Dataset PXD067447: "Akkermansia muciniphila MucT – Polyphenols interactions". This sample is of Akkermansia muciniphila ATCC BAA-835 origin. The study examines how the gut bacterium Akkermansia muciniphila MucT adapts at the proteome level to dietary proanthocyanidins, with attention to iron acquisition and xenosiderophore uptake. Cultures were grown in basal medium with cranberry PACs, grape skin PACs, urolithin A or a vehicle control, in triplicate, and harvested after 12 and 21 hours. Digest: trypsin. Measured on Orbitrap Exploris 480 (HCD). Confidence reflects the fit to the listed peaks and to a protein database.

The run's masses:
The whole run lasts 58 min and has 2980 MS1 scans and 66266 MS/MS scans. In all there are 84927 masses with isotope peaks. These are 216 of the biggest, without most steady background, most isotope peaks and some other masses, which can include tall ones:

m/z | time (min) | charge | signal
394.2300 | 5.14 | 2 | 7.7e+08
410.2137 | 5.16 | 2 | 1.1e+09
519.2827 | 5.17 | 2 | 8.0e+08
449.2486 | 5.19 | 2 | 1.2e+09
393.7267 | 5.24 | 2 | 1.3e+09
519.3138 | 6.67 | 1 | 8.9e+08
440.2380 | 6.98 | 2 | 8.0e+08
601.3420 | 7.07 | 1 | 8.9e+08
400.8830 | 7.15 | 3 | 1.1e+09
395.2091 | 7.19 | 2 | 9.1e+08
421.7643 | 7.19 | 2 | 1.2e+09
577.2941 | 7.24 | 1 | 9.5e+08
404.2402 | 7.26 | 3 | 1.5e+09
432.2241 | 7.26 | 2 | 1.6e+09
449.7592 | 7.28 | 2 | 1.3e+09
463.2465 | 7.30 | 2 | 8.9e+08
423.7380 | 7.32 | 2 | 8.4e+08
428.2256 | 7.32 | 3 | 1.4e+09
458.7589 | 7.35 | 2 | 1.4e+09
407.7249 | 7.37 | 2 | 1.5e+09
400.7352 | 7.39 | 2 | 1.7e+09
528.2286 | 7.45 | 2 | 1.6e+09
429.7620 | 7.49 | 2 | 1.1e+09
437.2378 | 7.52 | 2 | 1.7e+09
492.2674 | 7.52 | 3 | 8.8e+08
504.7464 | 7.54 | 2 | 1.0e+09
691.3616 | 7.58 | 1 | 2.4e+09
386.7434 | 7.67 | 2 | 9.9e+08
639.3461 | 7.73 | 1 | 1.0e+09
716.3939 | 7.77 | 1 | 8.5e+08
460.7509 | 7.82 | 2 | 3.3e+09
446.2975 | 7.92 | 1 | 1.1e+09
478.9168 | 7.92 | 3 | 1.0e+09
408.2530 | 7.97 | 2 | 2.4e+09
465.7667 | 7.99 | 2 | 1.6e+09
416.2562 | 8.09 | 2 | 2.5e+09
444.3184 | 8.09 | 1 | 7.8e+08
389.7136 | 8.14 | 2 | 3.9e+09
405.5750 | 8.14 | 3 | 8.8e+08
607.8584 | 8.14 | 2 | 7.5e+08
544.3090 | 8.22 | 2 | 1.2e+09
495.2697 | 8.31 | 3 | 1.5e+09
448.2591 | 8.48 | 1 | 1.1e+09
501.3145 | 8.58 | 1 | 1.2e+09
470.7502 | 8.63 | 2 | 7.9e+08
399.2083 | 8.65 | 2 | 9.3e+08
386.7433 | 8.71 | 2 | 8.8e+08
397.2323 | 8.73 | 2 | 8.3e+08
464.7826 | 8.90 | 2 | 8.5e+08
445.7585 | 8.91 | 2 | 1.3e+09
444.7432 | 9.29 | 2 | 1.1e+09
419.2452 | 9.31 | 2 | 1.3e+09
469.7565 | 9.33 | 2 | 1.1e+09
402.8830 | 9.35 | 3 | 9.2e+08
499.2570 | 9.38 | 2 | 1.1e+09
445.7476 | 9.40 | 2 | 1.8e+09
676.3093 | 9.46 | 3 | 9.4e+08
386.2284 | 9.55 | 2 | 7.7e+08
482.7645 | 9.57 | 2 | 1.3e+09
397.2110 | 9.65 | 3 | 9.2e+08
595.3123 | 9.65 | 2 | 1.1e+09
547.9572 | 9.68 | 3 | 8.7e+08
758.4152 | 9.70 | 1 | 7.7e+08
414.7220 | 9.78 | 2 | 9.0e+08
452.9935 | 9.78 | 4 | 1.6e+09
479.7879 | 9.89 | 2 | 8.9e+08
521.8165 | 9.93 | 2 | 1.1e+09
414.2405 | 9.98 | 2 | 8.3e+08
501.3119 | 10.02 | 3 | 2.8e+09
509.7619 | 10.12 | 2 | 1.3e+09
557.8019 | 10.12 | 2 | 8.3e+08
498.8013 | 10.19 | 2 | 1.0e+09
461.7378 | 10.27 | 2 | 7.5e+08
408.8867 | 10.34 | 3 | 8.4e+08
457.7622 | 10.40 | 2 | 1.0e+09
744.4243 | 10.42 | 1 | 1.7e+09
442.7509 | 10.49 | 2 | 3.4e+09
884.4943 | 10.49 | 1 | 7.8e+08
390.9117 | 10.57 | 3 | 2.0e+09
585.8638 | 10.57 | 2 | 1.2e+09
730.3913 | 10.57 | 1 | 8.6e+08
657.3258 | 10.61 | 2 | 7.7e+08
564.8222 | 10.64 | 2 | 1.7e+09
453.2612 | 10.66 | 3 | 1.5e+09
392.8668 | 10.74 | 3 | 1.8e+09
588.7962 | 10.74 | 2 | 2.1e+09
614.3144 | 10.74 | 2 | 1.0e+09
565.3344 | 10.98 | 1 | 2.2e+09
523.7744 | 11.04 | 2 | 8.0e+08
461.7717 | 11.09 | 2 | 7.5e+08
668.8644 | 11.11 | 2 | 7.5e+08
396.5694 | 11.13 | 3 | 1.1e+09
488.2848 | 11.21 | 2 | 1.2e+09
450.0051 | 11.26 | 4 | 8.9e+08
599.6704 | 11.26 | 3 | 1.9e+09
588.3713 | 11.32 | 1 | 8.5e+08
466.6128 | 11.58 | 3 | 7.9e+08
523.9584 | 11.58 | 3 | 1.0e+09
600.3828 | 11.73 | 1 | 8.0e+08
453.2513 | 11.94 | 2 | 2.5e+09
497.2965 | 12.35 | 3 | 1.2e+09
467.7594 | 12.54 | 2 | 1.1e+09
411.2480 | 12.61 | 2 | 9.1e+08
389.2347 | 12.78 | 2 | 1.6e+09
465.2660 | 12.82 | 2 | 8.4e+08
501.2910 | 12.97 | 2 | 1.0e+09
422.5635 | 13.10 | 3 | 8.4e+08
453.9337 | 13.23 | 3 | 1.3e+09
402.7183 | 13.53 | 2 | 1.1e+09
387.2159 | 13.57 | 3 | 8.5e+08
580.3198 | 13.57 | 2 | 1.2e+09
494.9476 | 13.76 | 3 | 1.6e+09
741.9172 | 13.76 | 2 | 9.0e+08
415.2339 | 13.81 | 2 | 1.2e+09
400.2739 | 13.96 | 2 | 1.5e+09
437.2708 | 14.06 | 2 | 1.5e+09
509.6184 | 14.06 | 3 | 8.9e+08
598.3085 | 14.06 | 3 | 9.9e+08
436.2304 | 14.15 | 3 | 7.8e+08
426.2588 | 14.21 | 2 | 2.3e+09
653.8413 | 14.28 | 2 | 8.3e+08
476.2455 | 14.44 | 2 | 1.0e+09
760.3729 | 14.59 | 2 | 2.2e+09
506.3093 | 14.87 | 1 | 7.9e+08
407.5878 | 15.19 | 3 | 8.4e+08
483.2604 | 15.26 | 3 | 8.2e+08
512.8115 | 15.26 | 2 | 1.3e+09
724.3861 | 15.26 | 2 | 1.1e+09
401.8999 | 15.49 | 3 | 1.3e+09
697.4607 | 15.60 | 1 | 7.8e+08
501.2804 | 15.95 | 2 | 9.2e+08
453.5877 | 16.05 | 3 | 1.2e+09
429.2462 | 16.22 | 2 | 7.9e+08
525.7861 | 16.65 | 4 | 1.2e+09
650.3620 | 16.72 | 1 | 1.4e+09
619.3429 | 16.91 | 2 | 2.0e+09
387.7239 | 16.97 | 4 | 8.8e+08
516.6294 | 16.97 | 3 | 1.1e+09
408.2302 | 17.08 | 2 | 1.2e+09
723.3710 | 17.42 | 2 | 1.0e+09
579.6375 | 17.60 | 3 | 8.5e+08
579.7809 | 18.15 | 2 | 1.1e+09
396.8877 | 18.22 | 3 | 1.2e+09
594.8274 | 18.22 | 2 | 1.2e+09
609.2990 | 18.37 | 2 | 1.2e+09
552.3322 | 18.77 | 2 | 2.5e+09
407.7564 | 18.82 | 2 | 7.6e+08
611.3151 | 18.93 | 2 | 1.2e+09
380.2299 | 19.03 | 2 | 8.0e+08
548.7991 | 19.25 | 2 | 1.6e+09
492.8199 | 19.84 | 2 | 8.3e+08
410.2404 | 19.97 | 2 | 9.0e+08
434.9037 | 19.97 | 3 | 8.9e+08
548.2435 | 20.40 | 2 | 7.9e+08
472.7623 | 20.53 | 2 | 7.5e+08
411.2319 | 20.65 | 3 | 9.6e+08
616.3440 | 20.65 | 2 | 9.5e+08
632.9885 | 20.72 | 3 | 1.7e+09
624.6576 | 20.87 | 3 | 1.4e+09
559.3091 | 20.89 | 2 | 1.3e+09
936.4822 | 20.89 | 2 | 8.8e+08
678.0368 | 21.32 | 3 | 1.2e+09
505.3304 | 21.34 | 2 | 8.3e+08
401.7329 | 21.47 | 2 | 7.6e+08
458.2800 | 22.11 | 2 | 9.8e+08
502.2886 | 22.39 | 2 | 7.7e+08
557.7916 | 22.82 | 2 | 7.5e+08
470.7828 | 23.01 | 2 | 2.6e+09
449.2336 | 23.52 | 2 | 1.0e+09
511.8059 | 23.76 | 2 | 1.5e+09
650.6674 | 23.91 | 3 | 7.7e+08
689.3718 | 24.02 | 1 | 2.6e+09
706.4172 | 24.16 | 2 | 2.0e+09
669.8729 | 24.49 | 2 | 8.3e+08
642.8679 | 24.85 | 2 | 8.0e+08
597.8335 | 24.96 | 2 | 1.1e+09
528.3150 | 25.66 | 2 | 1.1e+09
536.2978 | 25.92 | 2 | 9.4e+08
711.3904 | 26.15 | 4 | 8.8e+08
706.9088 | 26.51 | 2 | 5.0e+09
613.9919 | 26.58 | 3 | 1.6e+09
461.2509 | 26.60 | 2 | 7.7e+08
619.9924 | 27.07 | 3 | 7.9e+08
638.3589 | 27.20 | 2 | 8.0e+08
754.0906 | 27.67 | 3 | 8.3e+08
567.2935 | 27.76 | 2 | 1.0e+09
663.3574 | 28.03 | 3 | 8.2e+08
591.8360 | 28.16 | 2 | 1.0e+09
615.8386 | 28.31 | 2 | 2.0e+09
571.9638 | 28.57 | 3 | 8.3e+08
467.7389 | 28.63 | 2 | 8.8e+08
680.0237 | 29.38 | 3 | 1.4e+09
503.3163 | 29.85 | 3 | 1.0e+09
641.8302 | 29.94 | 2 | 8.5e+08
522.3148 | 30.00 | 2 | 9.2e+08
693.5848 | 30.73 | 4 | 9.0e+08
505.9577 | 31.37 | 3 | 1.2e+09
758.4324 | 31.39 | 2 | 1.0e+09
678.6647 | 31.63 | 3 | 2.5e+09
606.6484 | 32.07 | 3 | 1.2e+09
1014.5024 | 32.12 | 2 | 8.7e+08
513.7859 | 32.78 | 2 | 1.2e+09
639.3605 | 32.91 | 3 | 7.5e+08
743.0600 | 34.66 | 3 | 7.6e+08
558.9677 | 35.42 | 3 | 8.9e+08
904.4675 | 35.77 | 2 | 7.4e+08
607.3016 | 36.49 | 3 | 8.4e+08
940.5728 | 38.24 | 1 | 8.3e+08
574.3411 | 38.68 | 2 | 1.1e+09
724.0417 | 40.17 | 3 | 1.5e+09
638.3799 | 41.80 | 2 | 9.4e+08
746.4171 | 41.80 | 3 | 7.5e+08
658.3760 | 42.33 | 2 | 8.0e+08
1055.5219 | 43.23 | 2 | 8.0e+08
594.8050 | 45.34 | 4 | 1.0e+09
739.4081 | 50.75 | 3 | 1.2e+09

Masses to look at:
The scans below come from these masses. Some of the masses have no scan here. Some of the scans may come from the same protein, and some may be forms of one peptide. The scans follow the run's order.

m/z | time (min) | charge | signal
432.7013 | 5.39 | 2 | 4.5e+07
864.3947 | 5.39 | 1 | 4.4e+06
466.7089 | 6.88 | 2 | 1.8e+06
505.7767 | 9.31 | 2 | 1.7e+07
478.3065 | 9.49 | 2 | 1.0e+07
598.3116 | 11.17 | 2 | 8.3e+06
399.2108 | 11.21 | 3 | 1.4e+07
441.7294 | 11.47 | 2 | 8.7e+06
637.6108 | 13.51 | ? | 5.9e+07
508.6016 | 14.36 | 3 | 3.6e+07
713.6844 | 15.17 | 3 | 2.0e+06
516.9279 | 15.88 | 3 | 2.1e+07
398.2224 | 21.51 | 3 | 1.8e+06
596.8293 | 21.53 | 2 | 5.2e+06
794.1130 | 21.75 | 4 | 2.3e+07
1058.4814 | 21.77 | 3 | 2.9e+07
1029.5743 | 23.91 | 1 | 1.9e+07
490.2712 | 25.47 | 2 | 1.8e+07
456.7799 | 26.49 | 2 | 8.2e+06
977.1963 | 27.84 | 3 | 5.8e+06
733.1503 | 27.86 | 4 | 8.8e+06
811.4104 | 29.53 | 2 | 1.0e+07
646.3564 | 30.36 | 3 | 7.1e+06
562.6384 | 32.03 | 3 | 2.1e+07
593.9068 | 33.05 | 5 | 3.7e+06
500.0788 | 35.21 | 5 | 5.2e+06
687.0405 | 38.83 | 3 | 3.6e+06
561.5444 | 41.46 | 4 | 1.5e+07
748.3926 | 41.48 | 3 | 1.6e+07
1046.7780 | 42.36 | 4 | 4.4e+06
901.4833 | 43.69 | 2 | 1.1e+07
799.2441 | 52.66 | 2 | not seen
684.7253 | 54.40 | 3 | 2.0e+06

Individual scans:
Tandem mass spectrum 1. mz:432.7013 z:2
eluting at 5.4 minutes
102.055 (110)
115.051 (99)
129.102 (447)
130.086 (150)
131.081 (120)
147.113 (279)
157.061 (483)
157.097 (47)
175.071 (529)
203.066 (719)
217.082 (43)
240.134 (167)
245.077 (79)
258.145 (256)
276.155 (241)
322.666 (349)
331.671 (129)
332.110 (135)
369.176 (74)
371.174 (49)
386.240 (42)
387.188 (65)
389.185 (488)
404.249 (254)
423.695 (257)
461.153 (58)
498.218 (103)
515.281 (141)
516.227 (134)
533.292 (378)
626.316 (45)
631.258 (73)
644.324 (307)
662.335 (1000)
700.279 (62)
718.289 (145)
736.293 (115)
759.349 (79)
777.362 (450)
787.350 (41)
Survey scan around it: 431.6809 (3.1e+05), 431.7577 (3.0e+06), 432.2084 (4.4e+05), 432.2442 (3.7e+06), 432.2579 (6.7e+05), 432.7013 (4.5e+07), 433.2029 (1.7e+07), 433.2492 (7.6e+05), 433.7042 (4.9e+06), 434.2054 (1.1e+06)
Proposed peptide: SDEEKEK, 99%
Peak assignments: y(1) 147.11; y(2) 276.16; y(3) 404.25; y(4) 533.29; y(5) 662.34; y(5)^2 331.67; y(6) 777.36; y(6)^2 389.19; b(2) 203.07; b(3) 332.11; b(4) 461.15; b(6) 718.29; y(1)-H2O 129.10; y(1)-NH3 130.09; y(2)-H2O 258.15; y(3)-H2O 386.24; y(4)-H2O 515.28; y(5)-H2O 644.32; y(5)-H2O^2 322.67; y(6)-H2O 759.35; b(6)-H2O 700.28; a(2) 175.07; precursor-H2O^2 423.70; internal-DE-CO 217.08; internal-DE 245.08; internal-EEK-H2O 369.18; internal-EEK 387.19; internal-EEKE 516.23; immonium E 102.06

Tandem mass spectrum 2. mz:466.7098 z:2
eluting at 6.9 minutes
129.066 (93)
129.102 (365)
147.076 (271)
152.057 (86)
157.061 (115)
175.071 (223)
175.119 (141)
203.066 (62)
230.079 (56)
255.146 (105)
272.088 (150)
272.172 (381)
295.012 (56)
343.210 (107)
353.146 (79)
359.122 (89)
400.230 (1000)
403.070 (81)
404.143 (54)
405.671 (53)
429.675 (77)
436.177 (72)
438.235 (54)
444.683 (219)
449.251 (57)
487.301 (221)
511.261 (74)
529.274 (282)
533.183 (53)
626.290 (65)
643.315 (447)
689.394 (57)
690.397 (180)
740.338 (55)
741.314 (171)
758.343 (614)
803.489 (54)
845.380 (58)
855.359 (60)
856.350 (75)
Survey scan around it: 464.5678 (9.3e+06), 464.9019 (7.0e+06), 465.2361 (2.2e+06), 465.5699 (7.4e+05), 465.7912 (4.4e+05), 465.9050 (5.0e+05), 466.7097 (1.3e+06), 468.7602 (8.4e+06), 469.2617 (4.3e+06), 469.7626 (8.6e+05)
Proposed peptide: SSDNEGAPR, 99%
Peak assignments: y(1) 175.12; y(2) 272.17; y(3) 343.21; y(4) 400.23; y(5) 529.27; y(6) 643.32; y(7) 758.34; y(8) 845.38; b(2) 175.07; b(4) 404.14; b(5) 533.18; y(2)-NH3 255.15; y(5)-H2O 511.26; y(6)-NH3 626.29; y(7)-H2O 740.34; y(7)-NH3 741.31; b(2)-H2O 157.06; b(3)-H2O 272.09; a(2) 147.08; internal-GA 129.07; internal-SD 203.07; internal-DN 230.08; internal-DNE 359.12

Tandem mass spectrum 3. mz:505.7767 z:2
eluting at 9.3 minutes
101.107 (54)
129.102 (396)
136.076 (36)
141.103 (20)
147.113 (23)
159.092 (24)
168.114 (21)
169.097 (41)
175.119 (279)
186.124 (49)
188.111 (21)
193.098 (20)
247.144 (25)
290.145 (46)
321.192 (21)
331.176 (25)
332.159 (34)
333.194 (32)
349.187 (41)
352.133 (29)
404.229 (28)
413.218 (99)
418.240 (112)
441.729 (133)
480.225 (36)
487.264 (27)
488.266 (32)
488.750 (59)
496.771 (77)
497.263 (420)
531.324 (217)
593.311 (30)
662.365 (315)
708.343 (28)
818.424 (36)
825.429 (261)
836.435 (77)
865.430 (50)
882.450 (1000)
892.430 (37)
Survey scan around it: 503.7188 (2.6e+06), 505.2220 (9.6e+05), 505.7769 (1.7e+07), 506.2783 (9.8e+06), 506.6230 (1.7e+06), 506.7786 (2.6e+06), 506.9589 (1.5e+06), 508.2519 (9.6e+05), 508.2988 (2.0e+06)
Proposed peptide: KGYMLKDR, 99%
Peak assignments: y(1) 175.12; y(2) 290.15; y(3) 418.24; y(4) 531.32; y(5) 662.37; y(6) 825.43; y(6)^2 413.22; y(7) 882.45; y(7)^2 441.73; b(2) 186.12; b(3) 349.19; b(4) 480.23; b(5) 593.31; b(7) 836.44; y(7)-NH3 865.43; b(2)-H2O 168.11; b(2)-NH3 169.10; b(3)-H2O 331.18; b(3)-NH3 332.16; b(7)-H2O 818.42; a(1) 101.11; a(3) 321.19; precursor-H2O^2 496.77; precursor-NH3^2 497.26; internal-GYM 352.13; immonium Y 136.08

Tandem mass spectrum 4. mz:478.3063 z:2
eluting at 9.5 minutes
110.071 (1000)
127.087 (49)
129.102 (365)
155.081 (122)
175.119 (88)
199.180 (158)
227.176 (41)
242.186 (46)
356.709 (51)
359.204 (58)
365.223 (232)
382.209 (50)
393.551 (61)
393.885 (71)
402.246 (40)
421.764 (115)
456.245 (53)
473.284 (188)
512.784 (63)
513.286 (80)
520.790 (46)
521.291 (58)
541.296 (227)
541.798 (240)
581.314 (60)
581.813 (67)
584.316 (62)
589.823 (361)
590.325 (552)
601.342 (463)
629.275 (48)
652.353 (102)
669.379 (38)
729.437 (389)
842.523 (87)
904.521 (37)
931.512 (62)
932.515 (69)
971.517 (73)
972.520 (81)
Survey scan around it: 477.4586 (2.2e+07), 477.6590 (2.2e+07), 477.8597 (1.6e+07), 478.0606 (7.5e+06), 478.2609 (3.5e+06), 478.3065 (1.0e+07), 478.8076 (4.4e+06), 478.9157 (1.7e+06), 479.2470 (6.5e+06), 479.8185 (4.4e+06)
Proposed peptide: ILKQAINR, 99%
Peak assignments: y(1) 175.12; y(3) 402.25; y(4) 473.28; y(5) 601.34; y(6) 729.44; y(6)^2 365.22; y(7) 842.52; y(7)^2 421.76; b(2) 227.18; y(5)-NH3 584.32; y(6)-NH3^2 356.71; a(2) 199.18

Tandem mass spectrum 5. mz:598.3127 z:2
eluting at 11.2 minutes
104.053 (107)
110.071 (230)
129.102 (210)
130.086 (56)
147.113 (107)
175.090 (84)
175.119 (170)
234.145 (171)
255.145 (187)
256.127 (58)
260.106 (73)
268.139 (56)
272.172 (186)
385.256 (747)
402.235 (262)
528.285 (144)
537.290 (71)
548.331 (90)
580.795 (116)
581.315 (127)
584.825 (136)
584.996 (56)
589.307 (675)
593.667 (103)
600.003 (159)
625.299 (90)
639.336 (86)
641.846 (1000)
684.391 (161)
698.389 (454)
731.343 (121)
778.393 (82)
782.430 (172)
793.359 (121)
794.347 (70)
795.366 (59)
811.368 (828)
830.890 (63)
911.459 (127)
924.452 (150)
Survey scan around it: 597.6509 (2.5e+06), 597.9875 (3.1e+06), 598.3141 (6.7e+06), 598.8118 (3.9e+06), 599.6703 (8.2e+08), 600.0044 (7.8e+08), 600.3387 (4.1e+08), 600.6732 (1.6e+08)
Proposed peptide: QRENAPDIPR, 99%
Peak assignments: y(1) 175.12; y(2) 272.17; y(3) 385.26; y(8) 911.46; b(7) 811.37; b(8) 924.45; y(2)-NH3 255.15; b(2)-NH3 268.14; b(7)-H2O 793.36; b(7)-NH3 794.35; precursor-H2O^2 589.31

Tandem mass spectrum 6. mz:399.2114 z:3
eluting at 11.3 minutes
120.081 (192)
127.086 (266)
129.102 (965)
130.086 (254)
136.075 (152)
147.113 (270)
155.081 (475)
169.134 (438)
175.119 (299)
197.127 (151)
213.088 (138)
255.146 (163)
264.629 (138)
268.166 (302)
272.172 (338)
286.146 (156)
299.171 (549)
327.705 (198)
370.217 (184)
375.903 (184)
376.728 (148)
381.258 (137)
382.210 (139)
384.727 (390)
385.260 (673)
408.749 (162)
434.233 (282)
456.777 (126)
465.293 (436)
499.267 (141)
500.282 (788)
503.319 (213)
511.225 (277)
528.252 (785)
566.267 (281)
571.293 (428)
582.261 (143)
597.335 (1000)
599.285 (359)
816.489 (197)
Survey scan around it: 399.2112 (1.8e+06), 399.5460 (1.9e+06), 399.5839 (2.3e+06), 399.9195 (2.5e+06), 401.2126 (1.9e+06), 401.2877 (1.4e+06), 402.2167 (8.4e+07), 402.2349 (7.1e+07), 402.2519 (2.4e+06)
Proposed peptide: QRENAPDIPR, 99%
Peak assignments: y(1) 175.12; y(2) 272.17; y(4) 500.28; y(5) 597.34; y(5)^2 299.17; b(4) 528.25; b(4)^2 264.63; b(5) 599.29; y(2)-NH3 255.15; b(4)-NH3 511.23; b(5)-NH3 582.26; a(5) 571.29; internal-PD 213.09

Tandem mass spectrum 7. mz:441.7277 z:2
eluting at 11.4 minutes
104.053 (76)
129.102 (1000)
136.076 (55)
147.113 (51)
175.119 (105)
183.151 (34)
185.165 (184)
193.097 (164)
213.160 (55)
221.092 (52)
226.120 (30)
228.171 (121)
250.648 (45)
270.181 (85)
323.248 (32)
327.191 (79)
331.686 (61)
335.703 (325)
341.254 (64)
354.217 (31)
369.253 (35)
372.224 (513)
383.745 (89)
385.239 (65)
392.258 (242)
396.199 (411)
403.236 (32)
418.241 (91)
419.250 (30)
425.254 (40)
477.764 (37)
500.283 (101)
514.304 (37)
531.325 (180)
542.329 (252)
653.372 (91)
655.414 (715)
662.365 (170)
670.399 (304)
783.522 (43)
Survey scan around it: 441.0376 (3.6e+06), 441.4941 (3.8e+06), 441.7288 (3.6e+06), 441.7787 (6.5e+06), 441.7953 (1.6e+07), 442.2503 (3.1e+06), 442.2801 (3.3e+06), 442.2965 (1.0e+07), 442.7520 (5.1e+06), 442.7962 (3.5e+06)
Relative to scan 3, this peptide measures about 128.10 Da lighter. Shared peaks include scan 3's y(1), y(3), y(4) and y(5). Shifted by that mass: that scan's b(3) to 221.09 (b(2) here).
Proposed peptide: GYMLKDR, 98%
Peak assignments: y(1) 175.12; y(3) 418.24; y(4) 531.33; y(5) 662.37; y(5)^2 331.69; b(2) 221.09; a(2) 193.10; immonium M 104.05; immonium Y 136.08
Likely interfering peptide: VKLVAPGAK (2+, m/z 441.79): y(1) 147.11; b(2) 228.17; b(3) 341.25; y(4) 372.22; y(6) 542.33; y(7) 655.41

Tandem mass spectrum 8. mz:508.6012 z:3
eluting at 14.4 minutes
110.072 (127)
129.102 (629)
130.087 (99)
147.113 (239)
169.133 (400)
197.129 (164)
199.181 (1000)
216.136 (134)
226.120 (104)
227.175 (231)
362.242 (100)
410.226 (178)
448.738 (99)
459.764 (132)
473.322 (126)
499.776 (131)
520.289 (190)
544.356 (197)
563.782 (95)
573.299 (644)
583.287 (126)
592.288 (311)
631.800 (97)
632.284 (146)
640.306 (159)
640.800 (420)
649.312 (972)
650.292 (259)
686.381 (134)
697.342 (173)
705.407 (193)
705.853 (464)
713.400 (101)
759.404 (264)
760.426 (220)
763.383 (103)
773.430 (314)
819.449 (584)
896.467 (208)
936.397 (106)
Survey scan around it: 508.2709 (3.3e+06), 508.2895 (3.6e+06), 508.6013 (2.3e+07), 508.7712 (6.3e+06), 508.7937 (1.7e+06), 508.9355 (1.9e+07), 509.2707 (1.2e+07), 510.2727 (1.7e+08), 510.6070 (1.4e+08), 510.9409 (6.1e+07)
Proposed peptide: LLNGTEHSFYSKK, 99%
Peak assignments: y(1) 147.11; y(3) 362.24; y(6) 759.40; y(7) 896.47; y(7)^2 448.74; y(9)^2 563.78; y(10)^2 592.29; y(11)^2 649.31; y(12)^2 705.85; b(2) 227.18; y(1)-H2O 129.10; y(1)-NH3 130.09; y(10)-H2O^2 583.29; y(11)-H2O^2 640.31; y(11)-NH3^2 640.80; y(12)-NH3^2 697.34; a(2) 199.18; internal-SK 216.14; immonium H 110.07

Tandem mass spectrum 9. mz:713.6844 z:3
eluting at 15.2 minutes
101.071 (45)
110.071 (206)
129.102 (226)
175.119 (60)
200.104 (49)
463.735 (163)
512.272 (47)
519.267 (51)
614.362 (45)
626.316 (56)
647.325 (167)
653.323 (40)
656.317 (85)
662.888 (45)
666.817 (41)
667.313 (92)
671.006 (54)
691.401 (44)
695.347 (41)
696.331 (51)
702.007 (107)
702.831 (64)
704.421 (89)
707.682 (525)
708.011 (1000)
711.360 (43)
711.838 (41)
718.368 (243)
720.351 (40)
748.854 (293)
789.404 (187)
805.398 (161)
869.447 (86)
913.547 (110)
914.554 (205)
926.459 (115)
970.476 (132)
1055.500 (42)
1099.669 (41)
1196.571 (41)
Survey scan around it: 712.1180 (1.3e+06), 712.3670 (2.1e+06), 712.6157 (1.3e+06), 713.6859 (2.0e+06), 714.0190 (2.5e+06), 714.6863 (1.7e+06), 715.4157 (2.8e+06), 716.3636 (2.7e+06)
Proposed peptide: QASDKLGQGGAAEHAAQAVC[+71.0371]R, 70%; other, 30%
Peak assignments: y(1) 175.12; y(4) 519.27; y(5) 647.33; y(6) 718.37; y(7) 789.40; y(8) 926.46; y(8)^2 463.74; y(9) 1055.50; y(13)^2 656.32; y(14)^2 720.35; y(15)^2 748.85; y(16)^2 805.40; y(17)^2 869.45; y(19)^2 970.48; b(2) 200.10; y(14)-NH3^2 711.84; b(6)-NH3 626.32; b(13)-NH3 1196.57; b(14)-H2O^2 666.82; b(14)-NH3^2 667.31; b(15)-NH3^2 702.83; a(1) 101.07; precursor-H2O^3 707.68; precursor-NH3^3 708.01; immonium H 110.07

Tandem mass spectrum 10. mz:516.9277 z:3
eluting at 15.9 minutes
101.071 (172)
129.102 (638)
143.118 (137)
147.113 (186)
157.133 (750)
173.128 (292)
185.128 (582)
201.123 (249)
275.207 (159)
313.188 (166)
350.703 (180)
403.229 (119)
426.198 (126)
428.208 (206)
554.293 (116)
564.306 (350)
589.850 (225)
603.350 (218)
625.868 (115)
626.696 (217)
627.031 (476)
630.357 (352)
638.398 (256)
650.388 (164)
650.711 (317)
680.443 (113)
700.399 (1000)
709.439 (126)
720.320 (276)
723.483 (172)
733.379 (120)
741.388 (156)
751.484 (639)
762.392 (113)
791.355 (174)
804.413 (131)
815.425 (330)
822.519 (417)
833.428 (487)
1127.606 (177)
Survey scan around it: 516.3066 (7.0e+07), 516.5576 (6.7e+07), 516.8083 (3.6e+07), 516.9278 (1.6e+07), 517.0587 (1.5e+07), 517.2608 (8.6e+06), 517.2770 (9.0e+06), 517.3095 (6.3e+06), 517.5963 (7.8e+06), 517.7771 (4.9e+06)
Proposed peptide: GAALCLAGCREGDGKK, 45%; other, 55%
Peak assignments: y(1) 147.11; y(2) 275.21; b(4) 313.19; y(1)-H2O 129.10; a(2) 101.07
Likely interfering peptide: LAAVTRPLLPSKDPAQEKK (4+, m/z 516.31): b(2) 185.13; y(5) 603.35; y(6) 700.40; b(7) 709.44; y(7) 815.43; b(8) 822.52; y(10) 1127.61

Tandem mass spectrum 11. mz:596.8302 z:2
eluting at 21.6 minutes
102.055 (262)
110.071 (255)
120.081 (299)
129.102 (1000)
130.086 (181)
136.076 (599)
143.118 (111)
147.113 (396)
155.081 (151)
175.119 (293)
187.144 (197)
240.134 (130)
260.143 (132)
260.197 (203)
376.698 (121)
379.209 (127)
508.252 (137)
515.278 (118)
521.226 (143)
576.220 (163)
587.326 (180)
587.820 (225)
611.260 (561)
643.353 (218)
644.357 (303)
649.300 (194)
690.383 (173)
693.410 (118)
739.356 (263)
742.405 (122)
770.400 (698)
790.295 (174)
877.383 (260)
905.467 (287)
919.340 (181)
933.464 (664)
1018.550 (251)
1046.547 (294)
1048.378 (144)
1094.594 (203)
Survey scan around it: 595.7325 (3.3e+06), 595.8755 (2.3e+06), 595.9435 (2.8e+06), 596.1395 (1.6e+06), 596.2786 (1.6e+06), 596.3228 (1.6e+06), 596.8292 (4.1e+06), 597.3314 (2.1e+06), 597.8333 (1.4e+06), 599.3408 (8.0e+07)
Proposed peptide: GRVAMPSAYLK, 90%
Peak assignments: y(1) 147.11; y(2) 260.20; b(5) 515.28; b(8) 770.40; b(9) 933.46; b(10) 1046.55; y(1)-H2O 129.10; y(1)-NH3 130.09; b(8)-H2O^2 376.70; a(8) 742.41; a(9) 905.47; a(10) 1018.55; precursor-H2O^2 587.82; immonium Y 136.08

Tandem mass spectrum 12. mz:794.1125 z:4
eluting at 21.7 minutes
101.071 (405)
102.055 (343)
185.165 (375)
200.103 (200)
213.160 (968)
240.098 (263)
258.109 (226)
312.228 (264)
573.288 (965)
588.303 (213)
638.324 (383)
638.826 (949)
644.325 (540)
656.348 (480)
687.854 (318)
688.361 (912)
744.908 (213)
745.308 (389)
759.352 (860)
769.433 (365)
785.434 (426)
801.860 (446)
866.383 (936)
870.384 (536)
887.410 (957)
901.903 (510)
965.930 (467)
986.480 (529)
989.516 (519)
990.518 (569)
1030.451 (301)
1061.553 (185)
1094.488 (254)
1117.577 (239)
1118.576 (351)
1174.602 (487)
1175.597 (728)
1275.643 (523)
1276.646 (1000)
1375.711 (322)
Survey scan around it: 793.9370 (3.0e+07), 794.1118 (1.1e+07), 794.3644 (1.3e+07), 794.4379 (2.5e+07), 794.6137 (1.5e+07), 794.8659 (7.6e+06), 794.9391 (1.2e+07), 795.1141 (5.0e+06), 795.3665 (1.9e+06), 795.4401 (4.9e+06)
Proposed peptide: SDEEKEKNAEAEELEAQEQVQDAPAEEK, 90%
Peak assignments: y(5) 573.29; y(6) 644.33; y(7) 759.35; y(8) 887.41; y(9) 986.48; b(14)^2 801.86; b(15)^2 866.38; b(16)^2 901.90; b(17)^2 965.93; b(18)^2 1030.45; b(19)^2 1094.49; y(8)-NH3 870.38; immonium Q 101.07; immonium E 102.06
Likely interfering peptide: VLVTGGAGYIGSHTVR (2+, m/z 793.94): b(2) 213.16; b(3) 312.23; y(6) 656.35; y(7) 769.43; y(9) 989.52; y(11) 1117.58; y(12) 1174.60; y(13) 1275.64

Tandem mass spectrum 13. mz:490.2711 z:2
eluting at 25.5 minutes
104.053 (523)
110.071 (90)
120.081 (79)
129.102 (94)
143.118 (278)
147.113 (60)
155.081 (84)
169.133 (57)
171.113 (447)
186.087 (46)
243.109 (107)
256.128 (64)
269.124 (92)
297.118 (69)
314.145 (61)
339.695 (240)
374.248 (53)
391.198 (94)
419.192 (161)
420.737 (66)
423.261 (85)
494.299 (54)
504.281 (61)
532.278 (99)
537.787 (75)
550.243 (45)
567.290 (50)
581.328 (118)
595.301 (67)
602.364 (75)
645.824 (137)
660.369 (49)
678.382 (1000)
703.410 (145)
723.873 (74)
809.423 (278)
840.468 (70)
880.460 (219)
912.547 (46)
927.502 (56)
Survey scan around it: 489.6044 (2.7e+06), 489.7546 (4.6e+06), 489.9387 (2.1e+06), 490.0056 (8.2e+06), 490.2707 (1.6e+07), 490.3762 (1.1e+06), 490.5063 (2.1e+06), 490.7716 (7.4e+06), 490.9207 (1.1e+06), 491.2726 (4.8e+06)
Proposed peptide: VAMPSAYLK, 99%
Peak assignments: y(1) 147.11; y(3) 423.26; y(4) 494.30; y(5) 581.33; y(6) 678.38; y(6)^2 339.70; y(7) 809.42; y(8) 880.46; b(2) 171.11; y(1)-H2O 129.10; y(6)-H2O 660.37; a(2) 143.12; internal-PSA 256.13; internal-PSAY 419.19; internal-PSAYL 532.28; immonium M 104.05
Likely interfering peptide: ANGAVPGVTDFSHTLDRAK (4+, m/z 489.75): b(2) 186.09; b(3) 243.11; b(4) 314.15; y(3) 374.25; b(7) 567.29; y(5) 602.36; y(6) 703.41; y(7) 840.47; y(8) 927.50

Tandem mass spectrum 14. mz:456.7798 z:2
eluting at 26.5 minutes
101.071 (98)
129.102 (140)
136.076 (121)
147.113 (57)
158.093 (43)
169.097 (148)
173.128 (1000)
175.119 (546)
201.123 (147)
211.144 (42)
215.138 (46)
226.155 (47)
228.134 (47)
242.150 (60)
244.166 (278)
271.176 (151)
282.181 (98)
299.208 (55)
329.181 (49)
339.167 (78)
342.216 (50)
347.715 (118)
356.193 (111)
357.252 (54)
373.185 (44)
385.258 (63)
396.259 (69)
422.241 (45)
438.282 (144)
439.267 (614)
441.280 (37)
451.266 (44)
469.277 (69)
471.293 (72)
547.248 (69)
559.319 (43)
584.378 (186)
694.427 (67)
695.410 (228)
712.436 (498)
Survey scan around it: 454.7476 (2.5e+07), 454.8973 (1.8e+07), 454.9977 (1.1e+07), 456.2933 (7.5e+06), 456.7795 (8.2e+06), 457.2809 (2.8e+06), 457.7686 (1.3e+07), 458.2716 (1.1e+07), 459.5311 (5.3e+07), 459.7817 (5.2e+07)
Proposed peptide: SIQLNLPK, 99%
Peak assignments: y(1) 147.11; y(2) 244.17; y(3) 357.25; y(4) 471.29; y(5) 584.38; y(6) 712.44; b(2) 201.12; b(3) 329.18; y(1)-H2O 129.10; y(2)-H2O 226.16; y(6)-NH3 695.41; a(2) 173.13; internal-LP 211.14; internal-LN 228.13; internal-IQ 242.15; internal-QLN 356.19; internal-IQLN 469.28; immonium Q 101.07

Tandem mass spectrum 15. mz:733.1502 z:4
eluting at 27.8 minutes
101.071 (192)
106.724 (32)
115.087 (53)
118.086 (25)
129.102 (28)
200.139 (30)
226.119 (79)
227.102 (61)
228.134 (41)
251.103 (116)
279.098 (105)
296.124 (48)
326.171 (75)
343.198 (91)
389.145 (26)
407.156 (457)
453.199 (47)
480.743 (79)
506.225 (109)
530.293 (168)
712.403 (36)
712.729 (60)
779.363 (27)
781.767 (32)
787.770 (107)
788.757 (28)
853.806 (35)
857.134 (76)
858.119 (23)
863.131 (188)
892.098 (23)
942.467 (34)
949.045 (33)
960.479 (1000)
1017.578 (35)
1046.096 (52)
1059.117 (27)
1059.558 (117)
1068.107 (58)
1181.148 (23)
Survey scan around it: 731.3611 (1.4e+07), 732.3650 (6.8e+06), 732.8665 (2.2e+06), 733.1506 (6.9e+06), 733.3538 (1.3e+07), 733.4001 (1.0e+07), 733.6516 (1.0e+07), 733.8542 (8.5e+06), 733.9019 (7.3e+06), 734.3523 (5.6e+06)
Proposed peptide: GYMLKDRLLRPANVVVAHTPEPEPQV, 60%; other, 40%
Peak assignments: y(1) 118.09; y(3) 343.20; b(17)^2 949.05; b(18)^2 1017.58; b(19)^2 1068.11; b(19)^3 712.40; b(21)^2 1181.15; b(21)^3 787.77; b(23)^3 863.13; y(2)-H2O 228.13; y(3)-NH3 326.17; internal-PQ 226.12; internal-PE 227.10; internal-PEPE 453.20; immonium Q 101.07
Likely interfering peptide: DYQVPEGFPGATGK (2+, m/z 733.35): b(2) 279.10; b(3) 407.16; b(4) 506.23; y(6) 530.29; y(10) 960.48

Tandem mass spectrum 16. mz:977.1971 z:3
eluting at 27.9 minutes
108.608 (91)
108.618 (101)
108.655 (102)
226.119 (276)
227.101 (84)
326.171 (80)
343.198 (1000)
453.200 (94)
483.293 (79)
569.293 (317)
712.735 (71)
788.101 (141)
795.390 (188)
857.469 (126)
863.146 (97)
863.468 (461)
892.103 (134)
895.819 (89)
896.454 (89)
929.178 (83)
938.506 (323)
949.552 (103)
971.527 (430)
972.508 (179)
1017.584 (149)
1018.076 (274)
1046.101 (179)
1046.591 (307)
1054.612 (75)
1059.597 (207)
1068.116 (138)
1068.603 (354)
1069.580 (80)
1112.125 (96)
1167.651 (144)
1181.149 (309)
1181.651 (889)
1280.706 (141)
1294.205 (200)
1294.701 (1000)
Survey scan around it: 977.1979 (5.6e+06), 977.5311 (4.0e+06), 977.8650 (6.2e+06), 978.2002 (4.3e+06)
Proposed peptide: GYMLKDRLLRPANVVVAHTPEPEPQV, 60%; other, 40%
Peak assignments: y(3) 343.20; y(5) 569.29; y(7) 795.39; y(8) 896.45; b(18)^2 1017.58; b(19)^2 1068.12; b(21)^2 1181.15; b(23)^2 1294.21; y(3)-NH3 326.17; y(23)-H2O^2 1280.71; b(19)-NH3^2 1059.60; precursor-NH3^3 971.53; internal-PEPE 453.20

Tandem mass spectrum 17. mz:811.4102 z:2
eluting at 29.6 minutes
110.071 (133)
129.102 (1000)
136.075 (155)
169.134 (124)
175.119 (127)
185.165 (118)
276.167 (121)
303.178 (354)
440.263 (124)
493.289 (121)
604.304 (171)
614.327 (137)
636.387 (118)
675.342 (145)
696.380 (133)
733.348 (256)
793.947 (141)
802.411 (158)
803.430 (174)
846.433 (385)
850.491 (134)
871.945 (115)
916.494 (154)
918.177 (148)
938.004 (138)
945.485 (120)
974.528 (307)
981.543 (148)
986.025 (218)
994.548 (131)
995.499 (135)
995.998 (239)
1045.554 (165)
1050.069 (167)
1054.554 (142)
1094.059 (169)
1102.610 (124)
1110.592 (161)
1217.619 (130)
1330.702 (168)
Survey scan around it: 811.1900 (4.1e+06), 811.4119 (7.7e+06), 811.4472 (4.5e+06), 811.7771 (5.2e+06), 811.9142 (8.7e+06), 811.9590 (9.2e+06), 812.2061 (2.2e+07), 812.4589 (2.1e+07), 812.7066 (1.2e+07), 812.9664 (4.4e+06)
Proposed peptide: unidentified
A peptide near this m/z would explain some peaks: IVGATRTPEEYLKKLEAAGETR (3+, m/z 811.45): y(1) 175.12; y(2) 276.17; y(6) 604.30; y(7) 733.35; y(8) 846.43; y(9) 974.53; b(10) 1054.55; b(11) 1217.62; b(12) 1330.70

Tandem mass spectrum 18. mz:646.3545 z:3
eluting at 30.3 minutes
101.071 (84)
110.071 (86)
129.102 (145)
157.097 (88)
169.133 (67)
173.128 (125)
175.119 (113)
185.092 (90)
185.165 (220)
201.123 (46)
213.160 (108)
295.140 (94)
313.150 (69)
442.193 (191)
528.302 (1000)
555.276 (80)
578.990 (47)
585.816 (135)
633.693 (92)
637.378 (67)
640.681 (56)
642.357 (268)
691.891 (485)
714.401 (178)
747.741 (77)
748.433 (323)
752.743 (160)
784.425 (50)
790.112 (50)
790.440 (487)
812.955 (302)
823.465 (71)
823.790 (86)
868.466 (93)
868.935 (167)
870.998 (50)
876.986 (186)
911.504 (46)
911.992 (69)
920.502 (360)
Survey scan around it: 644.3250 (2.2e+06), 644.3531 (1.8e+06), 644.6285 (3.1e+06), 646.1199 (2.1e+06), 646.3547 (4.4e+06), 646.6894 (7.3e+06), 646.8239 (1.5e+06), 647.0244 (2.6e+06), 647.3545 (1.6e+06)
Proposed peptide: PSQEIVLDGPGISRALER, 99%
Peak assignments: y(1) 175.12; y(10)^2 528.30; y(11)^2 585.82; y(12)^2 642.36; y(13)^2 691.89; y(14)^2 748.43; y(15)^2 812.96; y(16)^2 876.99; y(17)^2 920.50; b(2) 185.09; b(3) 313.15; b(4) 442.19; b(5) 555.28; y(16)-NH3^2 868.47; y(17)-NH3^2 911.99; b(3)-H2O 295.14; a(2) 157.10; precursor-NH3^3 640.68; internal-IS-CO 173.13; internal-IV-CO 185.17; internal-IS 201.12; internal-IV 213.16; immonium Q 101.07

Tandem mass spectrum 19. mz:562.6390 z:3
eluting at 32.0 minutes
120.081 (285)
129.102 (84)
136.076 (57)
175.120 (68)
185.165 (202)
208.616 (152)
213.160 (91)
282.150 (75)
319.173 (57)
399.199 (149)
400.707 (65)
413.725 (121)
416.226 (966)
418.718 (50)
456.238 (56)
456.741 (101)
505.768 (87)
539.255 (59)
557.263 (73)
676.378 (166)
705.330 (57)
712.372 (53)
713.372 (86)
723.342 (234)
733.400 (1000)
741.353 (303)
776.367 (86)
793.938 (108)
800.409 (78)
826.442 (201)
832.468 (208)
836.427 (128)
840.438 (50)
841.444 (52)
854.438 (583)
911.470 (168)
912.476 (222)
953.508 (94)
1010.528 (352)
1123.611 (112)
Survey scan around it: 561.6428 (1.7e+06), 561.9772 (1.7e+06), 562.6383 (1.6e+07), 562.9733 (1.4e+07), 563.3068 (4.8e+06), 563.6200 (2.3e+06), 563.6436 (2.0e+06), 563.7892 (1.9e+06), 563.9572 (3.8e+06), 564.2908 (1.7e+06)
Proposed peptide: EGVRDPSLVGLFPGSR, 99%
Peak assignments: y(1) 175.12; y(3) 319.17; y(4) 416.23; y(4)^2 208.62; y(5)^2 282.15; y(6) 676.38; y(7) 733.40; y(8) 832.47; b(5) 557.26; b(7) 741.35; b(8) 854.44; b(9) 953.51; b(10) 1010.53; b(10)^2 505.77; b(11) 1123.61; y(4)-NH3 399.20; b(5)-H2O 539.26; b(7)-H2O 723.34; b(8)-H2O 836.43; b(8)-H2O^2 418.72; a(8) 826.44; internal-LV-CO 185.17; internal-LV 213.16; immonium F 120.08

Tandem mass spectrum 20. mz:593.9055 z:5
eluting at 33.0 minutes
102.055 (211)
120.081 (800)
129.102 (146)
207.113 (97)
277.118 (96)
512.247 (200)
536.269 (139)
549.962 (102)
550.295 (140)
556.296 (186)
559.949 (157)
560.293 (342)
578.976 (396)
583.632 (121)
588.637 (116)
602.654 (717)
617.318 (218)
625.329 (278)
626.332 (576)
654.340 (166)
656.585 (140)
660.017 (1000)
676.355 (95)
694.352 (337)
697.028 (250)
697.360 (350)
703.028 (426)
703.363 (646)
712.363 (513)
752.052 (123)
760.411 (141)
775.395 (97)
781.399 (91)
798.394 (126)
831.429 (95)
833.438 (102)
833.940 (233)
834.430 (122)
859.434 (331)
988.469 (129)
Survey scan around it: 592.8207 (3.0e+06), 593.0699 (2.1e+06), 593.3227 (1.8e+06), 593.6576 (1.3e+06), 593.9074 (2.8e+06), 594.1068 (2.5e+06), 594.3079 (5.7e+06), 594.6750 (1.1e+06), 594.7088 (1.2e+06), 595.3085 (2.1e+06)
Proposed peptide: ERPELSFETAASTEALAERMRGMVRK, 90%
Peak assignments: y(14)^3 549.96; y(15)^3 578.98; y(16)^3 602.65; y(17)^3 626.33; y(18)^3 660.02; y(19)^3 703.03; y(20)^3 752.05; b(4) 512.25; b(5) 625.33; b(6) 712.36; b(7) 859.43; b(8) 988.47; y(1)-H2O 129.10; b(6)-H2O 694.35; a(1) 102.06; internal-FE 277.12; immonium F 120.08; y(14)^3 iso1 550.30; y(19)^3 iso1 703.36

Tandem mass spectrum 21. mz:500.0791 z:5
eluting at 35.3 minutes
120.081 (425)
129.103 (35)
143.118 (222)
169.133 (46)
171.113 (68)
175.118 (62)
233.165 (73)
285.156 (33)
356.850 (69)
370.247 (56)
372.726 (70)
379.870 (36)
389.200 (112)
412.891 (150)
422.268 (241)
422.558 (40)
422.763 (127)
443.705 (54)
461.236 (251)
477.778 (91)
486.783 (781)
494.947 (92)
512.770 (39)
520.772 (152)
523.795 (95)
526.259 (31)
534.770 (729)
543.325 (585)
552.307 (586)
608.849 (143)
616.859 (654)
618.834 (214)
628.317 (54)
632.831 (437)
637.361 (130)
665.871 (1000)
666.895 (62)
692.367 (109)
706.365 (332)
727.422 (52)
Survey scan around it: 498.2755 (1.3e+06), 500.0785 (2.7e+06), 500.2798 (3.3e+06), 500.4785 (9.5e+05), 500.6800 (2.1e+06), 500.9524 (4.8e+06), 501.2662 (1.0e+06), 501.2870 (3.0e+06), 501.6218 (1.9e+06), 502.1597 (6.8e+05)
Proposed peptide: NREIDRHFPVFIEVVNRLSR, 99%
Peak assignments: y(1) 175.12; y(6)^2 372.73; y(8)^2 486.78; y(9)^2 543.33; y(10)^2 616.86; b(7)^2 461.24; b(8)^2 534.77; b(8)^3 356.85; b(9)^3 389.20; b(10)^2 632.83; b(11)^2 706.37; y(6)-NH3 727.42; y(8)-H2O^2 477.78; b(8)-NH3^2 526.26; immonium F 120.08

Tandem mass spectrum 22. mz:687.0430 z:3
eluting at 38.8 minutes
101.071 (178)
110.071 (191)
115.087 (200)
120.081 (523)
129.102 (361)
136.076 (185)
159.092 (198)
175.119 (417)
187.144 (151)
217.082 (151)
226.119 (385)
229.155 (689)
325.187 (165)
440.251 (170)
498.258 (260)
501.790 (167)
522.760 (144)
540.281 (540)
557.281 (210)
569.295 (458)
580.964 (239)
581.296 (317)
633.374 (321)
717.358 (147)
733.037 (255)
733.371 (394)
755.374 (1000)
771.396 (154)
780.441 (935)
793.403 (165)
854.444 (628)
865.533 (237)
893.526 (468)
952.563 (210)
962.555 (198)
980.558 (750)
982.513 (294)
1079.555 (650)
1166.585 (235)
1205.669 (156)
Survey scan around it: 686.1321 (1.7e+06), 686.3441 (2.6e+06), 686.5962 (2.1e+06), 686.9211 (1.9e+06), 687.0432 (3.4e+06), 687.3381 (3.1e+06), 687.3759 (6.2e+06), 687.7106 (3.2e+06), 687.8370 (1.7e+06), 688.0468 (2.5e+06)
Proposed peptide: TRIVYFISPQVWAWHR, 99%
Peak assignments: y(1) 175.12; y(3) 498.26; y(4) 569.30; y(5) 755.37; y(6) 854.44; y(8) 1079.56; y(8)^2 540.28; y(9) 1166.59; b(5) 633.37; b(6) 780.44; b(7) 893.53; b(8) 980.56; b(10) 1205.67; b(8)-H2O 962.56; a(7) 865.53; a(8) 952.56; internal-PQ 226.12; internal-PQV 325.19; immonium Q 101.07; immonium H 110.07; immonium F 120.08; immonium Y 136.08; immonium W 159.09

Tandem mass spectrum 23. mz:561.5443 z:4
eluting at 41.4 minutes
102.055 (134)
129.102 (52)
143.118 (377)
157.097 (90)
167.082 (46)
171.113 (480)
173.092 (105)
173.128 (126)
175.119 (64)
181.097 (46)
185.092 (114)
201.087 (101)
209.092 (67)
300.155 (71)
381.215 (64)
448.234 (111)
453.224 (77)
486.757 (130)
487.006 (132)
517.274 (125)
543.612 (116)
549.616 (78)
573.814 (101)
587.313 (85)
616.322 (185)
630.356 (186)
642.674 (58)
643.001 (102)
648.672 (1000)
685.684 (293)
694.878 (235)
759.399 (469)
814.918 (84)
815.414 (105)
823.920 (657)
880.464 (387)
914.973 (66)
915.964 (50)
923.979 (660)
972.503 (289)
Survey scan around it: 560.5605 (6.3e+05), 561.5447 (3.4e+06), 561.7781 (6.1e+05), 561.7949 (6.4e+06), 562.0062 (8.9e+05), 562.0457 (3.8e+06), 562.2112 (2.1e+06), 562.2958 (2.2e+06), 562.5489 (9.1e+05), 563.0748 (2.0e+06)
Proposed peptide: VAEPSLEEELLKWRDAAMR, 99%
Peak assignments: y(1) 175.12; y(4) 448.23; y(7)^2 453.22; y(8)^2 517.27; y(9)^2 573.81; y(10)^2 630.36; y(11)^2 694.88; y(12)^2 759.40; y(13)^2 823.92; y(13)^3 549.62; y(14)^2 880.46; y(14)^3 587.31; y(15)^2 923.98; y(15)^3 616.32; y(16)^2 972.50; y(16)^3 648.67; y(16)^4 486.76; b(2) 171.11; b(3) 300.16; y(13)-H2O^2 814.92; y(13)-NH3^2 815.41; y(15)-H2O^2 914.97; a(2) 143.12; internal-PS-CO 157.10; internal-PS-H2O 167.08; internal-AE-CO 173.09; internal-PS 185.09; internal-AE 201.09; immonium E 102.06; y(16)^4 iso1 487.01

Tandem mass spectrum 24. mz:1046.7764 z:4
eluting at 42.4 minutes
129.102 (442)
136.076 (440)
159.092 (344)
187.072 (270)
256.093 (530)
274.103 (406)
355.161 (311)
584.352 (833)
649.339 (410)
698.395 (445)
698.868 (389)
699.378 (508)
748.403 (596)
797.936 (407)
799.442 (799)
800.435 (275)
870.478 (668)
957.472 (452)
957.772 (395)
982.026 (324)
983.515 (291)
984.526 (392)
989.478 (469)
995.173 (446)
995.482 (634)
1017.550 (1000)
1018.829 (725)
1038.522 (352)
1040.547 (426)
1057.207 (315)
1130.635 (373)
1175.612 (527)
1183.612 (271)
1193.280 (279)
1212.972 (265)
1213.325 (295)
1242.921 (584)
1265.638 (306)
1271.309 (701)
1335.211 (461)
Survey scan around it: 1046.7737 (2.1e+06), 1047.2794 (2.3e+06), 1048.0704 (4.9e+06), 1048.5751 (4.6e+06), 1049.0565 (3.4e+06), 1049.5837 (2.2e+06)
Proposed peptide: DASVSFSEEDINRYLASSIHPQQHGTLAIFATNPAAGIR, 90%
Peak assignments: y(6) 584.35; y(7) 698.40; y(8) 799.44; y(9) 870.48; y(10) 1017.55; y(11) 1130.64; y(19)^2 982.03; y(33)^3 1193.28; y(35)^3 1271.31; b(2) 187.07; b(3) 274.10; b(28)^3 1018.83; b(3)-H2O 256.09; b(4)-H2O 355.16; immonium Y 136.08

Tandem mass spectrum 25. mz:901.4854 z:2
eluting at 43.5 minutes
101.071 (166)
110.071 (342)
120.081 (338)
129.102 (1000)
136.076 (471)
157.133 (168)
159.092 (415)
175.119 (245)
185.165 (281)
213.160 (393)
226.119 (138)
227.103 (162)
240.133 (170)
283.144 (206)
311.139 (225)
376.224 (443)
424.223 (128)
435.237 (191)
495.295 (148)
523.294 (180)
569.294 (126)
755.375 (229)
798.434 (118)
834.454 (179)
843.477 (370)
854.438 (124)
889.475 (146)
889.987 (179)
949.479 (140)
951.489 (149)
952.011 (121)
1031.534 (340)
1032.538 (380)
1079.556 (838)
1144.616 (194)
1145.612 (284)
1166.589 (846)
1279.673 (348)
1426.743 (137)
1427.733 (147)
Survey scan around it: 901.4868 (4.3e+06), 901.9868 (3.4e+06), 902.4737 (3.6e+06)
Relative to scan 22, the neutral mass is about 257.15 Da lighter. The peaks in common include that scan's y(1), y(4), y(5), y(6), y(8) and y(9). Moved by the same mass: that scan's b(5) to 376.22 (b(3) here), b(6) to 523.29 (b(4) here).
Proposed peptide: IVYFISPQVWAWHR, 99%
Peak assignments: y(1) 175.12; y(4) 569.29; y(5) 755.38; y(6) 854.44; y(8) 1079.56; y(9) 1166.59; y(10) 1279.67; y(11) 1426.74; b(2) 213.16; b(3) 376.22; b(4) 523.29; a(2) 185.17; a(4) 495.30; internal-PQ 226.12; internal-YF-CO 283.14; internal-YF 311.14; internal-YFI 424.22; immonium Q 101.07; immonium H 110.07; immonium F 120.08; immonium Y 136.08; immonium W 159.09

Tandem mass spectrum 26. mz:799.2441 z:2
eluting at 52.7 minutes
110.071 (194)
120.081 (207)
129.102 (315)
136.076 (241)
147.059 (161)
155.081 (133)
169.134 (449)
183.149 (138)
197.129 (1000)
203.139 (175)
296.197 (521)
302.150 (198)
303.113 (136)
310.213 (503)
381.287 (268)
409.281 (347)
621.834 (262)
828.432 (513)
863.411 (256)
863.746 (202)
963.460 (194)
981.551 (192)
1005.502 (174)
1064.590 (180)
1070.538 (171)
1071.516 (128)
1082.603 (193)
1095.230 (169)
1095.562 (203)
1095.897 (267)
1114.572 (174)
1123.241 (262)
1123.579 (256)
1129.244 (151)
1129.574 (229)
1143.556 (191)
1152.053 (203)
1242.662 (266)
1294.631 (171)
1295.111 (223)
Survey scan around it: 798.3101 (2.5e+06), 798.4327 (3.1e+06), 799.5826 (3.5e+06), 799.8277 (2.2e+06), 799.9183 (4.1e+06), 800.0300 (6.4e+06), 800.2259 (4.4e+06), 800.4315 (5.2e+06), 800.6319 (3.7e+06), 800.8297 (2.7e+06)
Proposed peptide: unassigned

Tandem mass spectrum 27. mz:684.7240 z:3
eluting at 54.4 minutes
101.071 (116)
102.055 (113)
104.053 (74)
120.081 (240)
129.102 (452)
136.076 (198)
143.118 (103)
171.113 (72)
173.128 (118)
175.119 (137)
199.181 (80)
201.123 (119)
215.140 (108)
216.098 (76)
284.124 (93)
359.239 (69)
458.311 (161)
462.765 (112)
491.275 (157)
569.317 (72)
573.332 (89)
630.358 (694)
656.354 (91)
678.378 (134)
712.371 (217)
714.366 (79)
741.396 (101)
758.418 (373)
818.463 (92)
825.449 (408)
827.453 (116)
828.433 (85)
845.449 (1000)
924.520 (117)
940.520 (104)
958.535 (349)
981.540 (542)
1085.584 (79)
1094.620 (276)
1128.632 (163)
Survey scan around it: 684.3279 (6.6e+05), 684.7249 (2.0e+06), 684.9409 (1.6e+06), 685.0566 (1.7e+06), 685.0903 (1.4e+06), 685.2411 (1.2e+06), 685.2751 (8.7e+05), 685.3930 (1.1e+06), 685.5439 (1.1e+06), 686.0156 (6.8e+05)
Proposed peptide: FPGEPLAIVGLLSQGDVIAR, 99%
Peak assignments: y(1) 175.12; y(3) 359.24; y(4) 458.31; y(5) 573.33; y(6) 630.36; y(7) 758.42; y(8) 845.45; y(9) 958.54; y(11) 1128.63; b(7) 712.37; b(8) 825.45; b(9) 924.52; b(10) 981.54; b(11) 1094.62; y(7)-NH3 741.40; y(8)-H2O 827.45; y(8)-NH3 828.43; y(9)-H2O 940.52; internal-GL-CO 143.12; internal-GL 171.11; internal-LS-CO 173.13; internal-LS 201.12; internal-SQ 216.10; internal-PGE 284.12; immonium Q 101.07; immonium E 102.06; immonium F 120.08

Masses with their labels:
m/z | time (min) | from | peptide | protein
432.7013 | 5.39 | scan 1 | SDEEKEK | grpE
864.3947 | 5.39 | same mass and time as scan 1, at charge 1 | SDEEKEK | grpE
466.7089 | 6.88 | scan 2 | SSDNEGAPR | Uncharacterized protein (B2UMY5)
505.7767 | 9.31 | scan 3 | KGYMLKDR | grpE
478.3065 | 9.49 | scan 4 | ILKQAINR | Uncharacterized protein (B2UMY5)
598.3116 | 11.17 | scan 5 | QRENAPDIPR | Uncharacterized protein (B2UMY5)
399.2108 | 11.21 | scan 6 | QRENAPDIPR | Uncharacterized protein (B2UMY5)
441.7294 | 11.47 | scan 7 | GYMLKDR | grpE
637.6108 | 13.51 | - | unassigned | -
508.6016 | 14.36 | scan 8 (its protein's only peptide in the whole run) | LLNGTEHSFYSKK | plsY (rests on one peptide)
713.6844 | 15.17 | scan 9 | QASDKLGQGGAAEHAAQAVC[+71.0371]R (uncertain) | Lipid-A-disaccharide synthase (B2UP91), if the peptide is right
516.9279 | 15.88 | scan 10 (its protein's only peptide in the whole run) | GAALCLAGCREGDGKK (only a guess) | HEAT repeat domain-containing protein (A0A2N8HEX0), if the peptide is right (rests on one peptide)
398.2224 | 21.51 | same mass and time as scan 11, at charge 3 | GRVAMPSAYLK | ruvB
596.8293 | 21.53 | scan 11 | GRVAMPSAYLK | ruvB
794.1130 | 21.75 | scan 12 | SDEEKEKNAEAEELEAQEQVQDAPAEEK | grpE
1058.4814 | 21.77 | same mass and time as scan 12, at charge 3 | SDEEKEKNAEAEELEAQEQVQDAPAEEK | grpE
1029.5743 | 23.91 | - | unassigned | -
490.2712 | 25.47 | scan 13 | VAMPSAYLK | ruvB
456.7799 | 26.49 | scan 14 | SIQLNLPK | ruvB
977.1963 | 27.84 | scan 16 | GYMLKDRLLRPANVVVAHTPEPEPQV (uncertain) | grpE, if the peptide is right
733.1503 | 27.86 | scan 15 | GYMLKDRLLRPANVVVAHTPEPEPQV (uncertain) | grpE, if the peptide is right
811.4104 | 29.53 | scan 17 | unassigned | -
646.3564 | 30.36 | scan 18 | PSQEIVLDGPGISRALER | pyrR
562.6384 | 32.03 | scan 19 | EGVRDPSLVGLFPGSR | Lipid-A-disaccharide synthase (B2UP91)
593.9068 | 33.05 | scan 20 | ERPELSFETAASTEALAERMRGMVRK | Lipid-A-disaccharide synthase (B2UP91)
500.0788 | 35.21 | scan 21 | NREIDRHFPVFIEVVNRLSR | Lipid-A-disaccharide synthase (B2UP91)
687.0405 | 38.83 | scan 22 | TRIVYFISPQVWAWHR | Lipid-A-disaccharide synthase (B2UP91)
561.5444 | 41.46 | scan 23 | VAEPSLEEELLKWRDAAMR | grpE
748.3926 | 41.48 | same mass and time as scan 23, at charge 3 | VAEPSLEEELLKWRDAAMR | grpE
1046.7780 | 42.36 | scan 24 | DASVSFSEEDINRYLASSIHPQQHGTLAIFATNPAAGIR | Uncharacterized protein (B2UMY5)
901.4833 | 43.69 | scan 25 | IVYFISPQVWAWHR | Lipid-A-disaccharide synthase (B2UP91)
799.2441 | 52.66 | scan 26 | unassigned | -
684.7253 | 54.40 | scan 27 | FPGEPLAIVGLLSQGDVIAR | pyrR

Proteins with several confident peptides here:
- Scans 1, 3, 7, 12 and 23: 5 peptides of Protein GrpE (grpE, B2UL08). These scans cover residues 2-48 and 158-165 of its 184 residues. Scans 15 and 16 may belong here too.
- Scans 2, 4, 5, 6 and 24: 4 peptides of Uncharacterized protein (Amuc_0352, B2UMY5). These scans cover residues 4-12 and 92-148 of its 276 residues.
- Scans 11, 13 and 14: 3 peptides of Holliday junction branch migration complex subunit RuvB (ruvB, B2UPI9). These scans cover residues 145-152 and 315-325 of its 339 residues.
- Scans 18 and 27: 2 peptides of Bifunctional protein PyrR (pyrR, B2ULR4). These scans cover residues 4-21 and 30-49 of its 177 residues.
- Scans 19, 20, 21, 22 and 25: 5 peptides of Lipid-A-disaccharide synthase (Amuc_2052, B2UP91). These scans cover residues 115-130 and 178-239 of its 376 residues. Scan 9 may belong here too.